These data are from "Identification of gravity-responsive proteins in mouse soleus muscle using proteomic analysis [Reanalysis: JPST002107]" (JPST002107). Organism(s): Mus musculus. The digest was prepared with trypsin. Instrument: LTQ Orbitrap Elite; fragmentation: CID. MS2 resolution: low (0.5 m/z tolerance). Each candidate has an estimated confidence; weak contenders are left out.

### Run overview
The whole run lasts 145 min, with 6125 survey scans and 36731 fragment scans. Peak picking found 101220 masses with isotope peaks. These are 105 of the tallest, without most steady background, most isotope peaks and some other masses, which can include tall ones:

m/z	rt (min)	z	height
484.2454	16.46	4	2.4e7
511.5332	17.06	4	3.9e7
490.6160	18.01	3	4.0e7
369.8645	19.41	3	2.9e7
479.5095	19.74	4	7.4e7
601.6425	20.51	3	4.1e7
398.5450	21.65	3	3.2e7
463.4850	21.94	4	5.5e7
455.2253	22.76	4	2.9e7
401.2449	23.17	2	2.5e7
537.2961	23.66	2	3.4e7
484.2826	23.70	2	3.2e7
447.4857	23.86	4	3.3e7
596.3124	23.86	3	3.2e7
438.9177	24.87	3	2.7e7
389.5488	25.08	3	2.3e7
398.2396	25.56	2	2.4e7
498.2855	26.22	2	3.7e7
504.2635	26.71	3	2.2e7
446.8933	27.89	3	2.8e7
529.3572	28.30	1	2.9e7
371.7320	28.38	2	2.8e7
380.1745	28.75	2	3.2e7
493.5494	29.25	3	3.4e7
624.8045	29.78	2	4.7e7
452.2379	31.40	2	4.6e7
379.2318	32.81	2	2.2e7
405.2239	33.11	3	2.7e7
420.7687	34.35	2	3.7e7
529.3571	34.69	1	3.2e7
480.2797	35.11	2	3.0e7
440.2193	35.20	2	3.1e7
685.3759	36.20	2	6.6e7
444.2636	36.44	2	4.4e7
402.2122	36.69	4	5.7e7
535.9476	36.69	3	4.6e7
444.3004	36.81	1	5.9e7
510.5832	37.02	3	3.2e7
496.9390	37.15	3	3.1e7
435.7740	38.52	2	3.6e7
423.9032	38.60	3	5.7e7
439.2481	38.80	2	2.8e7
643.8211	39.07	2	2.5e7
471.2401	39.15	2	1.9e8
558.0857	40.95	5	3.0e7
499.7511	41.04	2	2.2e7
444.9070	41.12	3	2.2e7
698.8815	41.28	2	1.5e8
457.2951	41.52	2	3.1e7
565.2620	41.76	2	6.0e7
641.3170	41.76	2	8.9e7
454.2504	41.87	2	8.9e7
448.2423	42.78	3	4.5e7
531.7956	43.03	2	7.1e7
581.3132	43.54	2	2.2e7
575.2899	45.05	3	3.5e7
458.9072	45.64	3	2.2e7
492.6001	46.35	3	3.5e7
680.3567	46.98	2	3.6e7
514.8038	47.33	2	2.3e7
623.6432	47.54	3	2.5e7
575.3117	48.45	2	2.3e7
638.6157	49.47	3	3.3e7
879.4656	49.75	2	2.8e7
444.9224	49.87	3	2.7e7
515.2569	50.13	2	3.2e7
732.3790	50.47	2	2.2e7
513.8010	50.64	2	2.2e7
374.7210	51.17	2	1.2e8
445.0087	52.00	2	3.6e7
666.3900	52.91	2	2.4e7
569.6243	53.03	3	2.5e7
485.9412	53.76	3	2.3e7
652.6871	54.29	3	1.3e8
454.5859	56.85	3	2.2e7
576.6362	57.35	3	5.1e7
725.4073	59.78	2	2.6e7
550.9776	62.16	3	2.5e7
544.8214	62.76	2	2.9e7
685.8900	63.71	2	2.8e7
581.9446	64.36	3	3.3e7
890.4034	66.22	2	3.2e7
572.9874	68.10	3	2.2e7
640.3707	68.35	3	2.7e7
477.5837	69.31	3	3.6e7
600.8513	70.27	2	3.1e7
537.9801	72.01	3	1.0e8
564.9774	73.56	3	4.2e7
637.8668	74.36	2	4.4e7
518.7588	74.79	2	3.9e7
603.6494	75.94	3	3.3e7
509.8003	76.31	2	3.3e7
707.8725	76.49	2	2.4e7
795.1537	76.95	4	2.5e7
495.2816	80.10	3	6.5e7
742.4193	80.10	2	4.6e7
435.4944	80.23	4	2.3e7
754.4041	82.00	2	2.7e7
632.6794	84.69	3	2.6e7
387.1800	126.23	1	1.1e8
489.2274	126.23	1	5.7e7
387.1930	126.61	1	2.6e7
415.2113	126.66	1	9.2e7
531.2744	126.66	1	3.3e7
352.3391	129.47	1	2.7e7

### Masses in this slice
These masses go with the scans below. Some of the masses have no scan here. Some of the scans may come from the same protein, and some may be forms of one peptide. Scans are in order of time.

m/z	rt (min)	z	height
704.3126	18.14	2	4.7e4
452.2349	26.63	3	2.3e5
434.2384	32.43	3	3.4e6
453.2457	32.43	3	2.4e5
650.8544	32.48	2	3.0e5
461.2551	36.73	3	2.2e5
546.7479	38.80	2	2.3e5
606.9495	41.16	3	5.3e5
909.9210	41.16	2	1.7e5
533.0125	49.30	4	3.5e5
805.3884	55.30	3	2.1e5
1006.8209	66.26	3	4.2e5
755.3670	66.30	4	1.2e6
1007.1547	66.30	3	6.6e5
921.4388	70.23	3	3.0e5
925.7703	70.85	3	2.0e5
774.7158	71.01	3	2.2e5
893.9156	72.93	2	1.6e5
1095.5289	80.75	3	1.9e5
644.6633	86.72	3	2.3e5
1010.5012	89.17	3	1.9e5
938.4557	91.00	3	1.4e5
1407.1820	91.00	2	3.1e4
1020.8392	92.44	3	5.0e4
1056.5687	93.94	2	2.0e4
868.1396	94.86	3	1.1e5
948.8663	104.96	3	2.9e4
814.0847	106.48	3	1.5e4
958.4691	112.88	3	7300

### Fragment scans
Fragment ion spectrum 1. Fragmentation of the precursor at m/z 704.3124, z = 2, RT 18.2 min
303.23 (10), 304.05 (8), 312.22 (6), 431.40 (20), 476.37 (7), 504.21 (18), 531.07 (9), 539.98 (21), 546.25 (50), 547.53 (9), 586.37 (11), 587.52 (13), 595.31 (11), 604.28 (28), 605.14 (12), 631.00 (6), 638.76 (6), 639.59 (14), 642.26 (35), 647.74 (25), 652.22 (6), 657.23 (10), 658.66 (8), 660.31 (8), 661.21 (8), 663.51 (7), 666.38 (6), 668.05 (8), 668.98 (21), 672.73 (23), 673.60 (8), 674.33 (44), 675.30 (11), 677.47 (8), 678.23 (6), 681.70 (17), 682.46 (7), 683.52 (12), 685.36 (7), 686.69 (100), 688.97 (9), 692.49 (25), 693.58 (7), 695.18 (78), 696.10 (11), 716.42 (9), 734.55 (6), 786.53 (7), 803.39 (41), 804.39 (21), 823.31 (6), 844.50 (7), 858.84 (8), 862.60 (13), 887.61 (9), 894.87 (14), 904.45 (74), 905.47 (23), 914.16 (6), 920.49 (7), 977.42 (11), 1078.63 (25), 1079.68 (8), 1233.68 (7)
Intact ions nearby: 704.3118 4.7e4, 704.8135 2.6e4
What each peak is: no ion series assigned
Top hit: no peptide assigned

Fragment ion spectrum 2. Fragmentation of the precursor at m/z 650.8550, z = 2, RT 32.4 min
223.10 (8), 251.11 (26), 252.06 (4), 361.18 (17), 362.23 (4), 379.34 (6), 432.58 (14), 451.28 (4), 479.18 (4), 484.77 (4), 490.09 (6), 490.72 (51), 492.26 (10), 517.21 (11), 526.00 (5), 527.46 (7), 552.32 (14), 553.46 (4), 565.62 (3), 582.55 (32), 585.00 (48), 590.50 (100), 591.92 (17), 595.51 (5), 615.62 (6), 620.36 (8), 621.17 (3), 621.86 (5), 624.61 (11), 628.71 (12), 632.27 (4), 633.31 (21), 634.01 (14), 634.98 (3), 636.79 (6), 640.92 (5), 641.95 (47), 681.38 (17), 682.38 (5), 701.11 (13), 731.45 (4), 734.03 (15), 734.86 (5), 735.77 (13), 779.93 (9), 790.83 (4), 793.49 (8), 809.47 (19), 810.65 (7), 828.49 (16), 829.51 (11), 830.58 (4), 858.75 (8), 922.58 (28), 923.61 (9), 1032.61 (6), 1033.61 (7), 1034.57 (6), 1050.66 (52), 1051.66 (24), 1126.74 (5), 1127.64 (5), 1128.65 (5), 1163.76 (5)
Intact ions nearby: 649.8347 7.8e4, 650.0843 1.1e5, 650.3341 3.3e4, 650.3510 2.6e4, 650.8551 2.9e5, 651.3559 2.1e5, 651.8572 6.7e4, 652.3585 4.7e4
What each peak is: 451.28 y_3, 552.32 y_4, 681.38 y_5, 809.47 y_6, 922.58 y_7, 1050.66 y_8, 526.00 y_8²⁺, 1163.76 y_9, 582.55 y_9²⁺, 251.11 b_2, 379.34 b_3, 492.26 b_4, 620.36 b_5, 1126.74 b_9, 1032.61 y_8-H2O, 1033.61 y_8-NH3, 361.18 b_3-H2O, 731.45 b_6-H2O, 223.10 a_2, 641.95 parent-H2O²⁺, 553.46 y_4 13C, 621.17 b_5 13C, 682.38 y_5 13C, 810.65 y_6 13C, 923.61 y_7 13C, 1034.57 y_8-NH3 13C, 1051.66 y_8 13C, 1127.64 b_9 13C
Top hit: HLQLKETFER [almost certain, 99%]

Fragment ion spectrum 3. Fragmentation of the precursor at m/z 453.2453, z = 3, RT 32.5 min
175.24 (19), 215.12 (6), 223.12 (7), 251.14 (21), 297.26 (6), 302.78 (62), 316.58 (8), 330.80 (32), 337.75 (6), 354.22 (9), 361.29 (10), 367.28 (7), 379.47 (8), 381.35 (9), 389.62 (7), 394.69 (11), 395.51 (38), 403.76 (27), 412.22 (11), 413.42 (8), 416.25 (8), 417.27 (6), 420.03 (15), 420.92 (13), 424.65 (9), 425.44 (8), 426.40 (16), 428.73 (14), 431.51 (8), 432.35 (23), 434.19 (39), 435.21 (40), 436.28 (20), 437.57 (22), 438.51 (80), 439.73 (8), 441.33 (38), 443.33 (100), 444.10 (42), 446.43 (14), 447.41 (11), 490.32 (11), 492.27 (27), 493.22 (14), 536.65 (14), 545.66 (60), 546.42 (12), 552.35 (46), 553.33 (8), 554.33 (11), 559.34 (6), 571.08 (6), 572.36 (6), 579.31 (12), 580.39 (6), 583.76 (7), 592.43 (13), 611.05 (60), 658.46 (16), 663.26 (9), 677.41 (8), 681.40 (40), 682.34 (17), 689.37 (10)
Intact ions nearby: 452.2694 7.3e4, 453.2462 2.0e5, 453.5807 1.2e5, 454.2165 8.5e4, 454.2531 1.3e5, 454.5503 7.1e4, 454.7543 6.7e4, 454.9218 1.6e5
Compared with scan 2, the neutral mass is about 57.02 Da heavier. Shared peaks include that scan's b_2, b_4, y_4 and y_5. Shifted by that mass, divided by the ion's charge: scan 2's b_5 to 677.41, y_8²⁺ to 554.33, y_9²⁺ to 611.05.
What each peak is: 175.24 y_1, 552.35 y_4, 681.40 y_5, 434.19 y_6²⁺, 490.32 y_7²⁺, 554.33 y_8²⁺, 611.05 y_9²⁺, 251.14 b_2, 492.27 b_4, 677.41 b_5, 403.76 b_6²⁺, 592.43 b_9²⁺, 361.29 b_3-H2O, 223.12 a_2, 553.33 y_4 13C, 682.34 y_5 13C
Top hit: HLQLK(+57.02)ETFER [highly likely, 90%]

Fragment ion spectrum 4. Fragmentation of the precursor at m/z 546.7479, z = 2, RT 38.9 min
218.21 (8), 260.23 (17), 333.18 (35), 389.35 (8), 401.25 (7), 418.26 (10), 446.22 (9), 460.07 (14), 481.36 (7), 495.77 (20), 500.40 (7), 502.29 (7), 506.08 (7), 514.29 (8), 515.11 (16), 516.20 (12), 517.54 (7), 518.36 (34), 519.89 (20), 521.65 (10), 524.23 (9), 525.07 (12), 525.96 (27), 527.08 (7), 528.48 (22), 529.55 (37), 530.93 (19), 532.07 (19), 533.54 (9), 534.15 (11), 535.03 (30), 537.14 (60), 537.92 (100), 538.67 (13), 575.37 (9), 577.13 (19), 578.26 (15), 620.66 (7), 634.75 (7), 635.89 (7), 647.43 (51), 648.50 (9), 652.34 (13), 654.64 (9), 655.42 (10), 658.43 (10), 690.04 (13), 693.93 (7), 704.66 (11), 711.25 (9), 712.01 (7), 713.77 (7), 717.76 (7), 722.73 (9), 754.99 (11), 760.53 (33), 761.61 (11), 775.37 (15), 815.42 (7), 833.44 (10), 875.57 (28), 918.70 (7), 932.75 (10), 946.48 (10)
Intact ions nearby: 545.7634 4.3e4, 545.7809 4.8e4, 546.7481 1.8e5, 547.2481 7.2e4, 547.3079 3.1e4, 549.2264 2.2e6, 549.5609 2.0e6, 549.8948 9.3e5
What each peak is: 260.23 y_2, 389.35 y_3, 518.36 y_4, 647.43 y_5, 760.53 y_6, 875.57 y_7, 218.21 b_2, 333.18 b_3, 446.22 b_4, 575.37 b_5, 833.44 b_7, 946.48 b_8, 500.40 y_4-H2O, 815.42 b_7-H2O, 418.26 a_4, 537.92 parent-H2O²⁺, 648.50 y_5 13C, 761.61 y_6 13C
Top hit: C(+57.02)GDLEEELK [almost certain, 99%]

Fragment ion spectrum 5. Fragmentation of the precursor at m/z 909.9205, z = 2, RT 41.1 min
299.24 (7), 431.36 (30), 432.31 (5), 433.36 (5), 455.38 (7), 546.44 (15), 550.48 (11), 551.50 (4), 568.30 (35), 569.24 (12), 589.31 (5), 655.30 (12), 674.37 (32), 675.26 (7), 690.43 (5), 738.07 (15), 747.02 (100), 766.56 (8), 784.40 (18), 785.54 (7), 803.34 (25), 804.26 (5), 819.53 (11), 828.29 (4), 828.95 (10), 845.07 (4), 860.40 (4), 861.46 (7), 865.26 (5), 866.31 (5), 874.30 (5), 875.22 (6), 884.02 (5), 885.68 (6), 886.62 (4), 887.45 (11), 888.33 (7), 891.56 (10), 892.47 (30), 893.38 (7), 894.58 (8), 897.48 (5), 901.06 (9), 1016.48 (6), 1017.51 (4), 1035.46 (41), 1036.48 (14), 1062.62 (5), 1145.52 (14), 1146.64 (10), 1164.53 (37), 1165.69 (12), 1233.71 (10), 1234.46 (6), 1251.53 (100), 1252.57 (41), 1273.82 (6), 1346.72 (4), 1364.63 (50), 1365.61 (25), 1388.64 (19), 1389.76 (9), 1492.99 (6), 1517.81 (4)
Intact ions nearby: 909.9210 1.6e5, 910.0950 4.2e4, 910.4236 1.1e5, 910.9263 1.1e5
What each peak is: 431.36 y_3, 546.44 y_4, 674.37 y_5, 803.34 y_6, 1035.46 y_8, 1164.53 y_9, 1251.53 y_10, 1364.63 y_11, 747.02 y_12²⁺, 455.38 b_3, 568.30 b_4, 655.30 b_5, 784.40 b_6, 1016.48 b_8, 1145.52 b_9, 1388.64 b_11, 1234.46 y_10-NH3, 1346.72 y_11-H2O, 738.07 y_12-H2O²⁺, 819.53 y_13-H2O²⁺, 897.48 b_7-H2O, 299.24 a_2, 887.45 a_7 or y_7-NH3, 901.06 parent-H2O²⁺, 432.31 y_3 13C, 569.24 b_4 13C, 675.26 y_5 13C, 785.54 b_6 13C, 804.26 y_6 13C, 1036.48 y_8 13C, 1146.64 b_9 13C, 1165.69 y_9 13C, 1252.57 y_10 13C, 1365.61 y_11 13C, 1389.76 b_11 13C
Top hit: YYKLSEMTEQDQQR [almost certain, 99%]

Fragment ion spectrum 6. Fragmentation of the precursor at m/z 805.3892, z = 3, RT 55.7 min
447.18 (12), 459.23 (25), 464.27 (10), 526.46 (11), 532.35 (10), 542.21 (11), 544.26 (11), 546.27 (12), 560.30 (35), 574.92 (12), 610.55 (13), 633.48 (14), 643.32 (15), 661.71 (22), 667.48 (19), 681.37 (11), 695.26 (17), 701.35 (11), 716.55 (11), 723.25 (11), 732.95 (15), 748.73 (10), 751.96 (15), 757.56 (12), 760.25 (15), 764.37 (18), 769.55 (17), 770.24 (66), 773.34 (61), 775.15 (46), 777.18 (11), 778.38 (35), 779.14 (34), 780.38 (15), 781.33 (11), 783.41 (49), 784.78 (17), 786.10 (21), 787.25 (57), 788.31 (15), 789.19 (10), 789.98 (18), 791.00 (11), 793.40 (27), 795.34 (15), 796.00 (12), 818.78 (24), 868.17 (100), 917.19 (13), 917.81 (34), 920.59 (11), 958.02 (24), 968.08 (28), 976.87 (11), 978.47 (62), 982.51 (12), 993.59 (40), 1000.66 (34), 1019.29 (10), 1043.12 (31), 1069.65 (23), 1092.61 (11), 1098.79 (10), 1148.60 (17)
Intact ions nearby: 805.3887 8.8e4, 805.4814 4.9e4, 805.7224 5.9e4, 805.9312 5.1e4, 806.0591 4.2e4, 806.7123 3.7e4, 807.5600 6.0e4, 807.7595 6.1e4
What each peak is: 695.26 y_14²⁺, 775.15 y_15²⁺, 818.78 y_16²⁺, 917.81 y_18²⁺, 1019.29 y_20²⁺, 1069.65 y_21²⁺, 778.38 b_7, 459.23 y_5-NH3, 868.17 b_16-H2O²⁺ or y_17²⁺
Top hit: EFTTTVVSC(+57.02)SPAELQ(+0.98)TDASGGKK [about even, 40%]; EFTTTVVSC(+57.02)SPAELQTDASGGKK via the M+1 peak [less likely, 25%]; none of these [less likely, 35%]

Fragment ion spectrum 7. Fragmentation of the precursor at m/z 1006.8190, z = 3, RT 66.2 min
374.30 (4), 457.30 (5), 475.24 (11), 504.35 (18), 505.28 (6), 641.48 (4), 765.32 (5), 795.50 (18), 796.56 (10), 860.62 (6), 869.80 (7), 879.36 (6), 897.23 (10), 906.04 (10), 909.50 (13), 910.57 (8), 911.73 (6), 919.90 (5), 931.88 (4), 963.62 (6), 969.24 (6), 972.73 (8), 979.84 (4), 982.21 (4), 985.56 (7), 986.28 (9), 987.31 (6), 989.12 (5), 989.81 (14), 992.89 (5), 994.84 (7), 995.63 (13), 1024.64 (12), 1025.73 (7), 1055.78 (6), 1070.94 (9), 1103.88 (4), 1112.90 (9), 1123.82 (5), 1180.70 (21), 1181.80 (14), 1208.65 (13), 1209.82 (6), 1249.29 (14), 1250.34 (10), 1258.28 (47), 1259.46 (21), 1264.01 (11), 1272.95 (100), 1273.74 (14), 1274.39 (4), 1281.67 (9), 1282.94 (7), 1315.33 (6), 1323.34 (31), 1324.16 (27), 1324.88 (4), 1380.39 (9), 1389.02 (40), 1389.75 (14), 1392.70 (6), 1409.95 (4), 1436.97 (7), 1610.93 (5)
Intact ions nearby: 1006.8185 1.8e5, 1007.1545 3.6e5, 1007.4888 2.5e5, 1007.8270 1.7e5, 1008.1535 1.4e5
What each peak is: 504.35 y_4, 795.50 y_7, 909.50 y_8, 1024.64 y_9, 1180.70 y_11, 1281.67 y_12, 906.04 y_16²⁺, 963.62 y_17²⁺, 1070.94 y_19²⁺, 1272.95 y_23²⁺, 1323.34 y_24²⁺, 1389.02 y_25²⁺, 374.30 b_3, 475.24 b_4, 879.36 b_8, 1208.65 b_11, 919.90 b_16²⁺, 1055.78 b_19²⁺, 1112.90 b_20²⁺, 1258.28 b_23²⁺, 1380.39 b_25²⁺, 1436.97 b_26²⁺, 1392.70 y_13-NH3, 897.23 y_16-H2O²⁺, 457.30 b_4-H2O, 860.62 b_15-H2O²⁺, 989.12 b_18-H2O²⁺, 1249.29 b_23-H2O²⁺, 505.28 y_4 13C, 796.56 y_7 13C, 910.57 y_8 13C, 1025.73 y_9 13C, 1181.80 y_11 13C, 1209.82 b_11 13C
Top hit: NKMTPSGYTLDQC(+57.02)IQTGVDNPGHPFIK [almost certain, 99%]

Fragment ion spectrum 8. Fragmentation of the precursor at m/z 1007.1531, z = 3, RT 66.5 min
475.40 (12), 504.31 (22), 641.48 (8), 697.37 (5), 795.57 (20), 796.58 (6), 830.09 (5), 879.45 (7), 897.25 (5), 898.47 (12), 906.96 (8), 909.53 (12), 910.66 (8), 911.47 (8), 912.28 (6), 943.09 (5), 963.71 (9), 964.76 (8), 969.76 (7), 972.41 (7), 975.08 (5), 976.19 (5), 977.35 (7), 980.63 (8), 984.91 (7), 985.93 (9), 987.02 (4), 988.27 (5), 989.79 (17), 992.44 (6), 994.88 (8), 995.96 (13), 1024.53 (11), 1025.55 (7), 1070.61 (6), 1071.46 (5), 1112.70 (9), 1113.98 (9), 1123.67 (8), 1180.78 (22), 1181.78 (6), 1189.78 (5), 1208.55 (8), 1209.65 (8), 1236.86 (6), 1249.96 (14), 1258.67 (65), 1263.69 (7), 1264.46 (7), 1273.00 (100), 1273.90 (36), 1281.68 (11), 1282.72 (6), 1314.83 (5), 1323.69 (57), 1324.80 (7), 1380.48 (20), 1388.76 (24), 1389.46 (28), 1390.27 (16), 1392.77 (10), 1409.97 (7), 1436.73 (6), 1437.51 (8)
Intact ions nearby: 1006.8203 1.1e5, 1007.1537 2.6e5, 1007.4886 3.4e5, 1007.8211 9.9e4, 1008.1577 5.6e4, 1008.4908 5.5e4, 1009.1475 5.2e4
What each peak is: 504.31 y_4, 795.57 y_7, 909.53 y_8, 1024.53 y_9, 1123.67 y_10, 1281.68 y_12, 963.71 y_17²⁺, 1070.61 y_19²⁺, 1273.00 y_23²⁺, 1388.76 y_25²⁺, 475.40 b_4, 879.45 b_8, 1208.55 b_11, 1112.70 b_20²⁺, 1189.78 b_22²⁺, 1380.48 b_25²⁺, 1436.73 b_26²⁺, 796.58 y_7 13C, 910.66 y_8 13C, 1025.55 y_9 13C, 1209.65 b_11 13C, 1282.72 y_12 13C
Top hit: NKMTPSGYTLDQC(+57.02)IQTGVDNPGHPFIK via the M+1 peak [more likely than not, 70%]; NKMTPSGYTLDQ(+0.98)C(+57.02)IQTGVDNPGHPFIK [less likely, 10%]; NKMTPSGYTLDQC(+57.02)IQ(+0.98)TGVDNPGHPFIK [less likely, 5%]; none of these [less likely, 15%]

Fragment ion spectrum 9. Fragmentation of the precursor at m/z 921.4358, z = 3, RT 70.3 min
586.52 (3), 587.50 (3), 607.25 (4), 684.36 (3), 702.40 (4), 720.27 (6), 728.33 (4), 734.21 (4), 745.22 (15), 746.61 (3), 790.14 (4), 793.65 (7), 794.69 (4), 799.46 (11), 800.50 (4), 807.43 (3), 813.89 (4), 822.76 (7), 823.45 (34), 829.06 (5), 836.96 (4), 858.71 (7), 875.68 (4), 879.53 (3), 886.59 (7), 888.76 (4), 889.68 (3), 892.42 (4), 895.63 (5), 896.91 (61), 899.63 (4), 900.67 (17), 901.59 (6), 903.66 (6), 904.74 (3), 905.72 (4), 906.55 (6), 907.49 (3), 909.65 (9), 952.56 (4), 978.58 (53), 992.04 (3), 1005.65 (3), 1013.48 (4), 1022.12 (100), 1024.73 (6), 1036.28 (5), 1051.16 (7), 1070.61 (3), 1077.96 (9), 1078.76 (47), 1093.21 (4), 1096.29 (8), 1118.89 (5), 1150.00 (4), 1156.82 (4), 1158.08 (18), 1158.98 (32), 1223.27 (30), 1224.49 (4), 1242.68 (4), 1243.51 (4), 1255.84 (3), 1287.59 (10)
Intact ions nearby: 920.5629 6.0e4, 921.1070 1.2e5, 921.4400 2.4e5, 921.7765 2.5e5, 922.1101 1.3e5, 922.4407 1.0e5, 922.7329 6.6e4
What each peak is: 823.45 y_15²⁺, 896.91 y_16²⁺, 978.58 y_17²⁺, 1022.12 y_18²⁺, 1078.76 y_19²⁺, 1158.98 y_20²⁺, 1223.27 y_21²⁺, 1287.59 y_22²⁺, 607.25 b_5, 720.27 b_6, 807.43 b_7, 745.22 b_13²⁺ or y_13²⁺
Top hit: STEEC(+57.02)LSYFGVSETTGLTPDQVK(+58.01)R [more likely than not, 65%]; none of these [less likely, 35%]

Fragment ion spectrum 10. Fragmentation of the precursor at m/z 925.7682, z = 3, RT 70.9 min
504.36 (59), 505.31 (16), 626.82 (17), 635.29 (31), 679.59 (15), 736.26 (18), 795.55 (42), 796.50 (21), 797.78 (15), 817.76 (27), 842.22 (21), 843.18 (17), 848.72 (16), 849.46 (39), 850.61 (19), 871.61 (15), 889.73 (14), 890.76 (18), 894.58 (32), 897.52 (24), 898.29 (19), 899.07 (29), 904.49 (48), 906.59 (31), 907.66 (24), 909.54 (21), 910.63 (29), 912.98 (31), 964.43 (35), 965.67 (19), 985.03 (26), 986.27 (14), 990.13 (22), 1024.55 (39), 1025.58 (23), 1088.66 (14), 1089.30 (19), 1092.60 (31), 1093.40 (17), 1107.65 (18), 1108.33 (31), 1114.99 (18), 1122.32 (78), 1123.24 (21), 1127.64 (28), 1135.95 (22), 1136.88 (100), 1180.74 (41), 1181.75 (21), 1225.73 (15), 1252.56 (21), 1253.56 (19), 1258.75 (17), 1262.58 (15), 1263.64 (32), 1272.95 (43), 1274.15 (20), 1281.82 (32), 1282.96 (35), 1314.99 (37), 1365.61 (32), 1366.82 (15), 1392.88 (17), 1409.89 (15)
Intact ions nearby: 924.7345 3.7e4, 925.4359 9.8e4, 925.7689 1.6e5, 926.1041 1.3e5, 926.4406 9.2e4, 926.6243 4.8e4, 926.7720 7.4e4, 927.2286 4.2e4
What each peak is: no ion series assigned
Top hit: unassigned

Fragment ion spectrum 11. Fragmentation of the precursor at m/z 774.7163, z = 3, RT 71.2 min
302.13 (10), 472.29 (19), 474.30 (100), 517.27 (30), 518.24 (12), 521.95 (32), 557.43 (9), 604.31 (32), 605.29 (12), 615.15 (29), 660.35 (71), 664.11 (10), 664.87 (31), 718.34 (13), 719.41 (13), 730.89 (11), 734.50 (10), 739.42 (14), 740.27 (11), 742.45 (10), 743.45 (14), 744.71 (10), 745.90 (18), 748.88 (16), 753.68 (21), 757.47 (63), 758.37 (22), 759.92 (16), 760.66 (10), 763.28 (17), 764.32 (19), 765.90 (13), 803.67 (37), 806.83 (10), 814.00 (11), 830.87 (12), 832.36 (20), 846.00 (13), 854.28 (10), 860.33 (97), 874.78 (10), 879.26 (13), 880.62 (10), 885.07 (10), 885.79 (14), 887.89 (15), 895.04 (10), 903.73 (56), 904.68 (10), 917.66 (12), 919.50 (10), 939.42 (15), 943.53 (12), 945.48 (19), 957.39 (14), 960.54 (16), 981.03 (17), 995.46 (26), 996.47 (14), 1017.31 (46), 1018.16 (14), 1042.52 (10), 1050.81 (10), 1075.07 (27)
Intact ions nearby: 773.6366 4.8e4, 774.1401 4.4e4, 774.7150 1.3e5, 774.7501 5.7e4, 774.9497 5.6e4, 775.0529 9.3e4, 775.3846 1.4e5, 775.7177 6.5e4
What each peak is: 517.27 y_4, 604.31 y_5, 832.36 y_7, 995.46 y_8, 943.53 b_10, 472.29 b_10²⁺, 1042.52 b_11, 521.95 b_11²⁺, 557.43 b_12²⁺, 745.90 b_15²⁺, 803.67 b_16²⁺, 860.33 b_17²⁺, 903.73 b_18²⁺, 960.54 b_19²⁺, 1017.31 b_20²⁺, 518.24 y_4 13C, 605.29 y_5 13C, 996.47 y_8 13C
Top hit: (+57.02)-RGTGGVDTAAVADVYDISNIDR [about even, 55%]; RGTGGVD(+57.02)TAAVADVYDISNIDR [less likely, 10%]; none of these [less likely, 35%]

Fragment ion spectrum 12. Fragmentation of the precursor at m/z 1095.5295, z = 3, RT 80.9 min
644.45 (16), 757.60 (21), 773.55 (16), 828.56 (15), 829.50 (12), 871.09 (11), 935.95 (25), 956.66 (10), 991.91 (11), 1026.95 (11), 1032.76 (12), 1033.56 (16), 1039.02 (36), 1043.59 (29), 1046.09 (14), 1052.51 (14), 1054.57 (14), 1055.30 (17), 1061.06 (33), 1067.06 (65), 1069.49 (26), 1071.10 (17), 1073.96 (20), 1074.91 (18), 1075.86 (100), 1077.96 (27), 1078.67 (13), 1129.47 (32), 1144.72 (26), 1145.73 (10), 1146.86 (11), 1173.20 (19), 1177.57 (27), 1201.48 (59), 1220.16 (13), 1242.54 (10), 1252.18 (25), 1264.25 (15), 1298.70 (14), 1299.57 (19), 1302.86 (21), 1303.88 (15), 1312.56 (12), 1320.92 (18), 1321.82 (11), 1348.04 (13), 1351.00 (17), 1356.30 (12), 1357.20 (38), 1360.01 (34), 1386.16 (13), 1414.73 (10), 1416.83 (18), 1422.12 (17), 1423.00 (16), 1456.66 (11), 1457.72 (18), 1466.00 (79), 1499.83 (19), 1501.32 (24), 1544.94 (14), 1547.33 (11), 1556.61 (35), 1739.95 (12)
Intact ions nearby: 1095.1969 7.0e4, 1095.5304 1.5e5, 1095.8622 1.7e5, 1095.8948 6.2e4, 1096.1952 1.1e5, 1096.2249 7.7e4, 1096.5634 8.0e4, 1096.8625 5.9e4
What each peak is: 644.45 y_5, 757.60 y_6, 828.56 y_7, 956.66 y_8, 1043.59 y_9, 1144.72 y_10, 1302.86 y_12, 1544.94 y_15, 935.95 y_18²⁺, 1054.57 y_20²⁺, 1177.57 y_22²⁺, 1298.70 y_24²⁺, 1356.30 y_25²⁺, 1422.12 y_26²⁺, 1414.73 b_13, 1739.95 b_16, 991.91 b_19²⁺, 1264.25 b_25²⁺, 1320.92 b_26²⁺, 1145.73 y_10 13C, 1303.88 y_12 13C
Top hit: AVLASMDNENMHTPDIGGQGTTSQAIQDIIR via the M+1 peak [about even, 50%]; AVLASMDNENMHTPDIGGQ(+0.98)GTTSQAIQDIIR [less likely, 20%]; AVLASMDNEN(+0.98)MHTPDIGGQGTTSQAIQDIIR [less likely, 10%]; none of these [less likely, 20%]

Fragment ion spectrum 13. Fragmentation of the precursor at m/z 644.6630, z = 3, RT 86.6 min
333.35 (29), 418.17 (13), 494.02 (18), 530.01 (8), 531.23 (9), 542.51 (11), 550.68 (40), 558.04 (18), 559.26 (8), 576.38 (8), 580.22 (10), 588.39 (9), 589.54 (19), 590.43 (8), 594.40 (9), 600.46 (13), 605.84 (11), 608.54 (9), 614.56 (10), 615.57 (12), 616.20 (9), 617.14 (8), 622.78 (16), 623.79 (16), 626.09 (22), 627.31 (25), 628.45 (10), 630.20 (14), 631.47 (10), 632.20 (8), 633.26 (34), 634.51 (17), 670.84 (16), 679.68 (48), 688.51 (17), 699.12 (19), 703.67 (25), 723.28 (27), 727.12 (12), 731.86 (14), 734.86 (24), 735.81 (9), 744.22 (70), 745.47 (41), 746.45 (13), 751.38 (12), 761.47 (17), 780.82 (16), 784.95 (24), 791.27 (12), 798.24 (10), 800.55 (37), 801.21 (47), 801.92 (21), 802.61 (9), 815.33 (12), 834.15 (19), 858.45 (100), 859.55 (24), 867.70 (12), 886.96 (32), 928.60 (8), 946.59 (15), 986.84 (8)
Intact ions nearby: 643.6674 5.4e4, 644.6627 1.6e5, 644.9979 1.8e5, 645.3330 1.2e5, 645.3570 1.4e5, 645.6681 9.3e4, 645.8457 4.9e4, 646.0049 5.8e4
What each peak is: 589.54 y_5, 688.51 y_6, 986.84 y_8, 494.02 y_8²⁺, 550.68 y_9²⁺, 679.68 y_11²⁺, 744.22 y_12²⁺, 800.55 y_13²⁺, 858.45 y_14²⁺, 886.96 y_15²⁺, 333.35 b_3, 946.59 b_8, 723.28 b_12²⁺, 590.43 y_5 13C
Top hit: C(+57.02)GDLEEELK(+57.02)IVTNNLK [more likely than not, 70%]; C(+57.02)GDLEEELKIVTNNLK(+57.02) [less likely, 10%]; none of these [less likely, 20%]

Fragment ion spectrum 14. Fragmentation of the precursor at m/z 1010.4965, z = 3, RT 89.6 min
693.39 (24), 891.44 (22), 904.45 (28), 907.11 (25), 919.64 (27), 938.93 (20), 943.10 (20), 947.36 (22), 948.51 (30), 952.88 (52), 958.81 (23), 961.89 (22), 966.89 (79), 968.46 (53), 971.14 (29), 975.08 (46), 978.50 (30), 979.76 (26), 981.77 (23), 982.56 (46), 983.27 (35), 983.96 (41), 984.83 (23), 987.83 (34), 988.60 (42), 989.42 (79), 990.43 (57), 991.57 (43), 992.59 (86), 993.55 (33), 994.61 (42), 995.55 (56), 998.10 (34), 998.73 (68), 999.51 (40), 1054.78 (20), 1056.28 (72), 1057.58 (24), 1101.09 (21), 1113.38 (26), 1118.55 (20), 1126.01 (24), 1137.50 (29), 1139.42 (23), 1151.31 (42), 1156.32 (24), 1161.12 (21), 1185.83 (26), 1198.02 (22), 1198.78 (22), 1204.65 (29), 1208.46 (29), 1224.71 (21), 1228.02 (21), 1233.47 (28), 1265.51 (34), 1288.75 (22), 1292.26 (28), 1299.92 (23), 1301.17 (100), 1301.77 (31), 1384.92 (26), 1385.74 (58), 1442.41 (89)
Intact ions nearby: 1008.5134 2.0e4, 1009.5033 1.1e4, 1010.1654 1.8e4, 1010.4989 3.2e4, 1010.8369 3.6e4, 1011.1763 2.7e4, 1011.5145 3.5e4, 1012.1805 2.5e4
What each peak is: no ion series assigned
Top hit: not identified

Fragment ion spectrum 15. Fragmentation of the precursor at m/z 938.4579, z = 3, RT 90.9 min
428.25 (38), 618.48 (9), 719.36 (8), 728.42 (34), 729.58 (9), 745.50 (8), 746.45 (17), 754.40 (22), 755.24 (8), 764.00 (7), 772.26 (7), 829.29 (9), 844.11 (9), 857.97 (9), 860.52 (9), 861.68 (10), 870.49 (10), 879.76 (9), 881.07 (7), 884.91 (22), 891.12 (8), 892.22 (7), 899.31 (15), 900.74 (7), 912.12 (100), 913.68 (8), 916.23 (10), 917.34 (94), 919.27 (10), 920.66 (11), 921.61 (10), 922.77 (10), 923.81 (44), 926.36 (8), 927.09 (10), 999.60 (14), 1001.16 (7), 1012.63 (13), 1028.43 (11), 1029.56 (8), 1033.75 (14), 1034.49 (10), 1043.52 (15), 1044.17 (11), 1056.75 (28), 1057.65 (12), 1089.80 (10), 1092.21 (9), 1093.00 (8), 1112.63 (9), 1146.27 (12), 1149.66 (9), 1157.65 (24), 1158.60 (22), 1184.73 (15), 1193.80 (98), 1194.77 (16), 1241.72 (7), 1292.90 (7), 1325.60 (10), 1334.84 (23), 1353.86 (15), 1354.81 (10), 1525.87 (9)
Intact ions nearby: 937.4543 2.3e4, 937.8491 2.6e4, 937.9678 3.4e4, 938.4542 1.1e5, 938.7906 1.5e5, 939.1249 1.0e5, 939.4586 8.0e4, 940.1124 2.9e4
What each peak is: 428.25 y_4, 728.42 y_7, 999.60 y_10, 1056.75 y_11, 1157.65 y_12, 618.48 b_5, 746.45 b_6, 1353.86 b_11, 1525.87 b_13, 829.29 b_14²⁺, 879.76 b_15²⁺, 1043.52 b_19²⁺, 1193.80 b_22²⁺, 900.74 y_18-H2O²⁺, 1146.27 y_22-H2O²⁺, 754.40 b_13-H2O²⁺, 870.49 b_15-H2O²⁺, 1184.73 b_22-H2O²⁺, 1034.49 y_20²⁺ or b_19-H2O²⁺, 729.58 y_7 13C, 1057.65 y_11 13C, 1158.60 y_12 13C, 1354.81 b_11 13C
Top hit: IVEYLQSYDEITAMTGDGVNDAPALK [highly likely, 90%]

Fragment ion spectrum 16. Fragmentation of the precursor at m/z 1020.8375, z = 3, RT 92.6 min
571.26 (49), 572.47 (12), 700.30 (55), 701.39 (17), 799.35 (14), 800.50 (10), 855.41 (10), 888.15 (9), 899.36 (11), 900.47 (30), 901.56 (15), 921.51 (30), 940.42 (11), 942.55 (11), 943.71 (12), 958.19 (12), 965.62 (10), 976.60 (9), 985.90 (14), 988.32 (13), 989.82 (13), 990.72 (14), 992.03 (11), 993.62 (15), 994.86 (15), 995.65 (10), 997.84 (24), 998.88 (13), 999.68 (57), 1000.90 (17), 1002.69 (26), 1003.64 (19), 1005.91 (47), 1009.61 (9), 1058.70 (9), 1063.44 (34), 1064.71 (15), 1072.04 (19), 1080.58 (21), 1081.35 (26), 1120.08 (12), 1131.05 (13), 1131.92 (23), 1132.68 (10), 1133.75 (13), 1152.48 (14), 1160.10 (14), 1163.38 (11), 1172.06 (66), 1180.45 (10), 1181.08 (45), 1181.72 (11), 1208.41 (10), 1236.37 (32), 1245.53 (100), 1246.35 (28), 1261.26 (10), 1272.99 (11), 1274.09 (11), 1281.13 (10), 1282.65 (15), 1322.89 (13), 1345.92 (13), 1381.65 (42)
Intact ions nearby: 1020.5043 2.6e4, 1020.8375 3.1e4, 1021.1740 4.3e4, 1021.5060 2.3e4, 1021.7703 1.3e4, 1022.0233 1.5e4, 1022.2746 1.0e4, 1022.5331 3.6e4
What each peak is: 571.26 y_5, 700.30 y_6, 799.35 y_7, 900.47 y_8, 1063.44 y_9, 1058.70 y_17²⁺, 1208.41 y_20²⁺, 1322.89 y_22²⁺, 942.55 b_17²⁺, 1080.58 b_19²⁺, 1131.05 b_20²⁺, 1181.08 b_21²⁺, 1245.53 b_22²⁺, 701.39 y_6 13C, 800.50 y_7 13C, 901.56 y_8 13C
Top hit: TASGVTQLADIYEKYQDLYTVEPNNAR via the M+1 peak [highly likely, 85%]; none of these [less likely, 15%]

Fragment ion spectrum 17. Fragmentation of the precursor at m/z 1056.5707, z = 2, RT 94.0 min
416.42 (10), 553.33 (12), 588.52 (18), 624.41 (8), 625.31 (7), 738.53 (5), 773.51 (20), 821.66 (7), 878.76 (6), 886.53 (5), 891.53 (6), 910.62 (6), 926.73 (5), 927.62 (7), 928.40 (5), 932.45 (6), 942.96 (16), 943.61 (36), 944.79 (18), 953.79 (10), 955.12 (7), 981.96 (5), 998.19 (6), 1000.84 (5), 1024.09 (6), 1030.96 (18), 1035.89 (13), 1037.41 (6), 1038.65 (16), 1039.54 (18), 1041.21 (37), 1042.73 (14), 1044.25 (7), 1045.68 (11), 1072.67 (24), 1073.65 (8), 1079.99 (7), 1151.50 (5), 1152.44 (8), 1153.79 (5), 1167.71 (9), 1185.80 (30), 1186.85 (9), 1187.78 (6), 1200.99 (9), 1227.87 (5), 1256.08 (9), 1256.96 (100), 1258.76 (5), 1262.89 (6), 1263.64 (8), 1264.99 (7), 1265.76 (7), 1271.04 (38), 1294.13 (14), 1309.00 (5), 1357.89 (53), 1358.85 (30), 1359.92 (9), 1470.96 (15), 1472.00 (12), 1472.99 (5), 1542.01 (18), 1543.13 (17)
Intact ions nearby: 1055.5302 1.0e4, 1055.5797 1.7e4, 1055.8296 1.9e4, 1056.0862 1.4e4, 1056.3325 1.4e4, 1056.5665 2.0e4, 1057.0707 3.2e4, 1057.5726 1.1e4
What each peak is: 416.42 y_4, 588.52 y_6, 773.51 y_7, 886.53 y_8, 943.61 y_9, 1072.67 y_10, 1185.80 y_11, 1256.96 y_12, 1357.89 y_13, 1470.96 y_14, 1542.01 y_15, 942.96 y_18²⁺, 927.62 b_9, 926.73 y_9-NH3, 1167.71 y_11-H2O, 553.33 b_5-H2O, 624.41 b_6-H2O, 738.53 b_7-NH3, 910.62 b_9-NH3, 944.79 y_9 13C, 1073.65 y_10 13C, 1186.85 y_11 13C, 1358.85 y_13 13C, 1472.00 y_14 13C, 1543.13 y_15 13C
Top hit: EVENVAITALEGLK(+57.02)GDLAGR [more likely than not, 65%]; EVENVAITALEGLKGD(+57.02)LAGR [less likely, 5%]; none of these [less likely, 30%]

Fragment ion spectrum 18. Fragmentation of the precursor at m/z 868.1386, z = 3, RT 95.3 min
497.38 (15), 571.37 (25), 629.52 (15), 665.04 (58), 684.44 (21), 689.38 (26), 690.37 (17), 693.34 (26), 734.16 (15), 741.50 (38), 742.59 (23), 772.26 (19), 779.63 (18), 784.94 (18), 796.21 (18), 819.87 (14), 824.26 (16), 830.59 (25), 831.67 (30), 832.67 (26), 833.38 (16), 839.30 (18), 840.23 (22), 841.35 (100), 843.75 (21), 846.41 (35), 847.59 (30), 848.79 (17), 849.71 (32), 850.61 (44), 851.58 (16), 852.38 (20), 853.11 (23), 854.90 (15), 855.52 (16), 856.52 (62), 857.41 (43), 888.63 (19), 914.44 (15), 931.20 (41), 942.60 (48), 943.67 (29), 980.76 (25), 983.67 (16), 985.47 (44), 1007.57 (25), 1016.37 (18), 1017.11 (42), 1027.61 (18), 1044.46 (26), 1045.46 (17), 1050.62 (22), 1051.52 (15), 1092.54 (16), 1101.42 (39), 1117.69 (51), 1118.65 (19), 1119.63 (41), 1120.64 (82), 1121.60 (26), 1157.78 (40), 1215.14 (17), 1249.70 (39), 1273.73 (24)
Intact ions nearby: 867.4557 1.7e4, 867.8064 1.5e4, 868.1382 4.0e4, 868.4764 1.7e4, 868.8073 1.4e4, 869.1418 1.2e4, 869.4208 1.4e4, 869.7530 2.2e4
What each peak is: 571.37 y_5, 684.44 y_6, 741.50 y_7, 888.63 y_8, 1117.69 y_10, 1273.73 y_12, 830.59 y_16²⁺, 1101.42 b_22²⁺, 497.38 y_4-NH3, 742.59 y_7 13C, 1118.65 y_10 13C
Top hit: TGVK(+58.01)DLTAVSNNAGVDNFGLGLLLR [less likely, 30%]; none of these [more likely than not, 70%]

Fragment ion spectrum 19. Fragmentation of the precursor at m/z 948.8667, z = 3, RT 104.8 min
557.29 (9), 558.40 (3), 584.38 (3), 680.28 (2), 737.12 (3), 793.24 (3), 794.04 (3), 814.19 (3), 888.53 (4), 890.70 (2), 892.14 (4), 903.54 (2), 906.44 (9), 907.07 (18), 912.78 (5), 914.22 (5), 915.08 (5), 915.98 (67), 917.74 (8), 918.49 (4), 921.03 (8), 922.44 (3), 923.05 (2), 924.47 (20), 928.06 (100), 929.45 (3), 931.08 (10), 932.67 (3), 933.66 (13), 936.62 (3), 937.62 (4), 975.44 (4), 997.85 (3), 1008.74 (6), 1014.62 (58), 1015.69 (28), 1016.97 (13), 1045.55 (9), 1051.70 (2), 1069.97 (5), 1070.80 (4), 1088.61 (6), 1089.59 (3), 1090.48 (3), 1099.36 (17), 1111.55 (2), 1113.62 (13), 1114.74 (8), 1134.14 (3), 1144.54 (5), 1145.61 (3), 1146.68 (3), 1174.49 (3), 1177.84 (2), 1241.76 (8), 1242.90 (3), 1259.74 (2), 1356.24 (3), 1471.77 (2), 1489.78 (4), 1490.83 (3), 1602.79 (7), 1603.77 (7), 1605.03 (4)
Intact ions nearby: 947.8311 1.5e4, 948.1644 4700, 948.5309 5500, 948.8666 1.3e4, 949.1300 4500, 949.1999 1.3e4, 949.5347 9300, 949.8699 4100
What each peak is: 1014.62 y_9, 1113.62 y_10, 557.29 y_10²⁺, 1241.76 y_11, 1146.68 b_11, 915.98 b_17²⁺, 907.07 b_17-H2O²⁺, 1015.69 y_9 13C, 1114.74 y_10 13C, 1242.90 y_11 13C
Top hit: (+43.01)-ASTVRPSFSLGNETLKVPLALFALNR [less likely, 30%]; none of these [more likely than not, 70%]

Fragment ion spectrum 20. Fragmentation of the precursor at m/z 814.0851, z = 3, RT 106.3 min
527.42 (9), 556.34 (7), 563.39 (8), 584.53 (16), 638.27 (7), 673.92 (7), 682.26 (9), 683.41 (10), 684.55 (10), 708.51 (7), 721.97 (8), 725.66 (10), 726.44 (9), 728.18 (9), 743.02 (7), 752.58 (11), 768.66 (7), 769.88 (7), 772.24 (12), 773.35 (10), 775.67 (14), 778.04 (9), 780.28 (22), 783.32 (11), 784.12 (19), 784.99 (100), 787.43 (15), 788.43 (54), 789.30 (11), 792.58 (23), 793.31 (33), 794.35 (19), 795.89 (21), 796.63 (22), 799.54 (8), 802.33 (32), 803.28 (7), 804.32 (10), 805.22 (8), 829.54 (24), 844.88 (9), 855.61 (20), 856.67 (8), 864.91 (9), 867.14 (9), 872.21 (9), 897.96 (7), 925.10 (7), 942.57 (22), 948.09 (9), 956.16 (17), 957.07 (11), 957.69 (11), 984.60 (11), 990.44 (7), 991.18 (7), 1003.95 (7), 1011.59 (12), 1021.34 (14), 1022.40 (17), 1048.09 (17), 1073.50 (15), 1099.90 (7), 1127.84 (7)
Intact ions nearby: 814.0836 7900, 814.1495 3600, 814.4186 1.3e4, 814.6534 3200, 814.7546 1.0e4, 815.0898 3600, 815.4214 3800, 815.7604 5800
What each peak is: 855.61 y_8, 584.53 b_5, 796.63 b_7, 1011.59 b_10, 793.31 b_15²⁺, 991.18 b_19²⁺, 856.67 y_8 13C
Top hit: (+57.02)-ALNVEPDGTGLTC(+57.02)SLAPNILSQL [less likely, 35%]; none of these [more likely than not, 65%]

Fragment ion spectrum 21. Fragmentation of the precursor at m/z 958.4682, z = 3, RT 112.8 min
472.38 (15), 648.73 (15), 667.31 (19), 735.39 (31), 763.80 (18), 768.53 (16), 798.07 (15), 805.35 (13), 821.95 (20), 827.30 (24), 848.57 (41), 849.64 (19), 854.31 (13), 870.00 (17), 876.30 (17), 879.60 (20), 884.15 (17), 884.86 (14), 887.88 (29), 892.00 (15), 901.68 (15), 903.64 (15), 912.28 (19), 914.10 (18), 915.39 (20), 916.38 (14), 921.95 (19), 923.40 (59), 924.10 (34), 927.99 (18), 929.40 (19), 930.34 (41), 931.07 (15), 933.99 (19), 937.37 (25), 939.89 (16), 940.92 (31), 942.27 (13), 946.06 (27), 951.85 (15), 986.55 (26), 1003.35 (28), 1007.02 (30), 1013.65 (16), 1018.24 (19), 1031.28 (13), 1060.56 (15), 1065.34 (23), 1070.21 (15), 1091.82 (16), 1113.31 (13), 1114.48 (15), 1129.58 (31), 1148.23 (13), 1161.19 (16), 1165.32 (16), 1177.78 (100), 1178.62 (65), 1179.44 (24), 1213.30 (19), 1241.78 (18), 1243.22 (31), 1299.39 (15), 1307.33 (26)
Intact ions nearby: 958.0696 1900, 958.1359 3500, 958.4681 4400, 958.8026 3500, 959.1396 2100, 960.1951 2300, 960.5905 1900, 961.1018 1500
What each peak is: no ion series assigned
Top hit: unassigned

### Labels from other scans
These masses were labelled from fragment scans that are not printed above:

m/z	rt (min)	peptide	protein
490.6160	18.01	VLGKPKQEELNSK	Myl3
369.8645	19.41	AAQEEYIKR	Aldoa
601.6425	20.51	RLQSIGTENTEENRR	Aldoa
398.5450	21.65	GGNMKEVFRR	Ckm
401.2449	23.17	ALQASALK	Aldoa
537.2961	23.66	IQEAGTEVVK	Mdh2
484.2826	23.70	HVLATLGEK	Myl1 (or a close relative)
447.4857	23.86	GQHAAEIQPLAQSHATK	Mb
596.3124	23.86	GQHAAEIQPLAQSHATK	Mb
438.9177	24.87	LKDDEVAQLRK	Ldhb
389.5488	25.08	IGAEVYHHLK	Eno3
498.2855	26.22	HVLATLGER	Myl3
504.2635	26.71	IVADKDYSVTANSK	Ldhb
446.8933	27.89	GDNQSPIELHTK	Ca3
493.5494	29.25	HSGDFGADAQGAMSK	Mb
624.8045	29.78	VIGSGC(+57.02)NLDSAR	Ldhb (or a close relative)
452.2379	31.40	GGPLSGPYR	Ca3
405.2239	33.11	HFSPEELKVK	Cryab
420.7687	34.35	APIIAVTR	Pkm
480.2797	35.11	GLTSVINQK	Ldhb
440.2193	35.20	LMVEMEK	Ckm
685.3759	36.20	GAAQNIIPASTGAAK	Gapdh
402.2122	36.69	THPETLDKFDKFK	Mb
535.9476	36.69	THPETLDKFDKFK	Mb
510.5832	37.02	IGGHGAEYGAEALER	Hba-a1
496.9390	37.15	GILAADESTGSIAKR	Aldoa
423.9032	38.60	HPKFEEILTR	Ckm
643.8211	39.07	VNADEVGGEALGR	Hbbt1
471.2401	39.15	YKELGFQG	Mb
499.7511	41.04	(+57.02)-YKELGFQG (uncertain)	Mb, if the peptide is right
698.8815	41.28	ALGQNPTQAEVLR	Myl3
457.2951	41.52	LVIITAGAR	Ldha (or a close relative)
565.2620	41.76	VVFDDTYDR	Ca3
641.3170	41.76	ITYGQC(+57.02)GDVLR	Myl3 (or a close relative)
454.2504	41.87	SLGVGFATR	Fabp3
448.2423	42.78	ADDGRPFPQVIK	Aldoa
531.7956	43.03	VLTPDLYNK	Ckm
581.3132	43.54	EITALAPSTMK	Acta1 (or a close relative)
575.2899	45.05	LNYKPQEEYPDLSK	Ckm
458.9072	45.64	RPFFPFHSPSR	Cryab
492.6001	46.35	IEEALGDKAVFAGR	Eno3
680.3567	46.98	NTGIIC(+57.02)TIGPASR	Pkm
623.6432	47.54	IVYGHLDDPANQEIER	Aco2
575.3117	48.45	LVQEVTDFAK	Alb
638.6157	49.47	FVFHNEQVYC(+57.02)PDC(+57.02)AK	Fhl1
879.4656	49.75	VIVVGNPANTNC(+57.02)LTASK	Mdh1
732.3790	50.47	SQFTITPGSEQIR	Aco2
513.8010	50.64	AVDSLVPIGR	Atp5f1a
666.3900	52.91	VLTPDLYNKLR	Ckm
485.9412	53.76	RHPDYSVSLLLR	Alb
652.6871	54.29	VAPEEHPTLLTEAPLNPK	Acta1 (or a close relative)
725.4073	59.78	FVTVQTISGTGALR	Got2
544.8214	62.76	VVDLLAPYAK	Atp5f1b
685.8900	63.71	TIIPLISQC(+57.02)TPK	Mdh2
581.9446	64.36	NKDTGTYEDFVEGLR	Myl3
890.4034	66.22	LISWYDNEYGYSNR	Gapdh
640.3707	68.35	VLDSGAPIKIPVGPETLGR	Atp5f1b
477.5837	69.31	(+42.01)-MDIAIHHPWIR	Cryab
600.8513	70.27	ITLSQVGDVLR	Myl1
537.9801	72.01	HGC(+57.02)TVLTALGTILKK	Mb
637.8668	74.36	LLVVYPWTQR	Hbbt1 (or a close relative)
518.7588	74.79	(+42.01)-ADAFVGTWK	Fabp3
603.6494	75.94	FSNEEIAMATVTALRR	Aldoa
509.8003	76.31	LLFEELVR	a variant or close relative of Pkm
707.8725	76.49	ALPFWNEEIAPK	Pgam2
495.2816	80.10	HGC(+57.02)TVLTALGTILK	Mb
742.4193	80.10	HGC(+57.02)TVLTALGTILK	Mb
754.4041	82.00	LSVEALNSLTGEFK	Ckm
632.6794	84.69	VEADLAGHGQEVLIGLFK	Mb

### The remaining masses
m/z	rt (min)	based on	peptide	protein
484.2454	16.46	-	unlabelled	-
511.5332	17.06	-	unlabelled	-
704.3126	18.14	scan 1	unlabelled	-
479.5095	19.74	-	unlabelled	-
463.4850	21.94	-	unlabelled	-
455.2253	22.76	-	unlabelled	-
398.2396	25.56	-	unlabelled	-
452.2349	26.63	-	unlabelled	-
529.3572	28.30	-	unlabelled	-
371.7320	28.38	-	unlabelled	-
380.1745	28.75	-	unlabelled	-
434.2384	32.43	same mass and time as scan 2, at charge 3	HLQLKETFER	Mybpc1
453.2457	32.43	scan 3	HLQLK(+57.02)ETFER	Mybpc1
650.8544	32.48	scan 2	HLQLKETFER	Mybpc1
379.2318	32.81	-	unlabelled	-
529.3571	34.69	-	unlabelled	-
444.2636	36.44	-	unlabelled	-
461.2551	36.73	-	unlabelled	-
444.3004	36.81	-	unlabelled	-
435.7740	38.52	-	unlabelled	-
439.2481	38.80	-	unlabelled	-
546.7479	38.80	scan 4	C(+57.02)GDLEEELK	Tpm2 (or a close relative)
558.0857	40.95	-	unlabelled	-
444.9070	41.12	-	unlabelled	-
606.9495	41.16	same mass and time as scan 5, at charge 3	YYKLSEMTEQDQQR	Ckmt2
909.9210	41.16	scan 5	YYKLSEMTEQDQQR	Ckmt2
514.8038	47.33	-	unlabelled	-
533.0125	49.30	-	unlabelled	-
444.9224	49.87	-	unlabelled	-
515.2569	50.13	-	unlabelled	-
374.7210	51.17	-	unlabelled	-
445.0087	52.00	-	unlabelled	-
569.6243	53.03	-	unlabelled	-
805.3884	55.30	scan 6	EFTTTVVSC(+57.02)SPAELQ(+0.98)TDASGGKK (only a guess)	Aarsd1, if the peptide is right
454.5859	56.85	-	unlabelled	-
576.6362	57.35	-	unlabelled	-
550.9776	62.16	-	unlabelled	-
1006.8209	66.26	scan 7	NKMTPSGYTLDQC(+57.02)IQTGVDNPGHPFIK	Ckmt2
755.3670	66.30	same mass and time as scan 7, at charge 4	NKMTPSGYTLDQC(+57.02)IQTGVDNPGHPFIK	Ckmt2
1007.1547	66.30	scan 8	NKMTPSGYTLDQC(+57.02)IQTGVDNPGHPFIK via the M+1 peak (modification uncertain)	Ckmt2
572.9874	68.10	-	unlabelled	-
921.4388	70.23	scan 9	STEEC(+57.02)LSYFGVSETTGLTPDQVK(+58.01)R (uncertain)	Atp2a1, if the peptide is right
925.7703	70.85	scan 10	unlabelled	-
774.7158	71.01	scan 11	(+57.02)-RGTGGVDTAAVADVYDISNIDR (uncertain)	Ckmt2, if the peptide is right
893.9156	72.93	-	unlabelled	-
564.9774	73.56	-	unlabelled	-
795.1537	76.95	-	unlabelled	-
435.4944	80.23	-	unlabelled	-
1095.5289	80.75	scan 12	AVLASMDNENMHTPDIGGQGTTSQAIQDIIR via the M+1 peak (only a guess)	Idh3g, if the peptide is right
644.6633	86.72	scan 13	C(+57.02)GDLEEELK(+57.02)IVTNNLK (uncertain)	Tpm2, if the peptide is right
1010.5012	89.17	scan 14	unlabelled	-
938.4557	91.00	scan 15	IVEYLQSYDEITAMTGDGVNDAPALK	Atp2a1
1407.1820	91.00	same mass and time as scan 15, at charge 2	IVEYLQSYDEITAMTGDGVNDAPALK	Atp2a1
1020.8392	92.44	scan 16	TASGVTQLADIYEKYQDLYTVEPNNAR via the M+1 peak	Cacna2d1
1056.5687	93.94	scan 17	EVENVAITALEGLK(+57.02)GDLAGR (uncertain)	Ckmt2, if the peptide is right
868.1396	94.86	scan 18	TGVK(+58.01)DLTAVSNNAGVDNFGLGLLLR (only a guess)	Oxct1, if the peptide is right
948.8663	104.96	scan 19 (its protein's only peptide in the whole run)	(+43.01)-ASTVRPSFSLGNETLKVPLALFALNR (only a guess)	Pepd, if the peptide is right (rests on one peptide)
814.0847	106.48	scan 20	(+57.02)-ALNVEPDGTGLTC(+57.02)SLAPNILSQL (only a guess)	Prdx5, if the peptide is right
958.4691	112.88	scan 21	unlabelled	-
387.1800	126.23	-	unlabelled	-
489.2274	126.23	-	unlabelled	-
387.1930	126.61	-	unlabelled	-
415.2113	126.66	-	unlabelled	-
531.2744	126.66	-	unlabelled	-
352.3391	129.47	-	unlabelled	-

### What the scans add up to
- Scans 5, 7 and 8: 2 peptides of Creatine kinase S-type, mitochondrial (Ckmt2, Q6P8J7). These scans cover residues 78-104 and 207-220 of its 419 residues. Scans 11 and 17 may belong here too.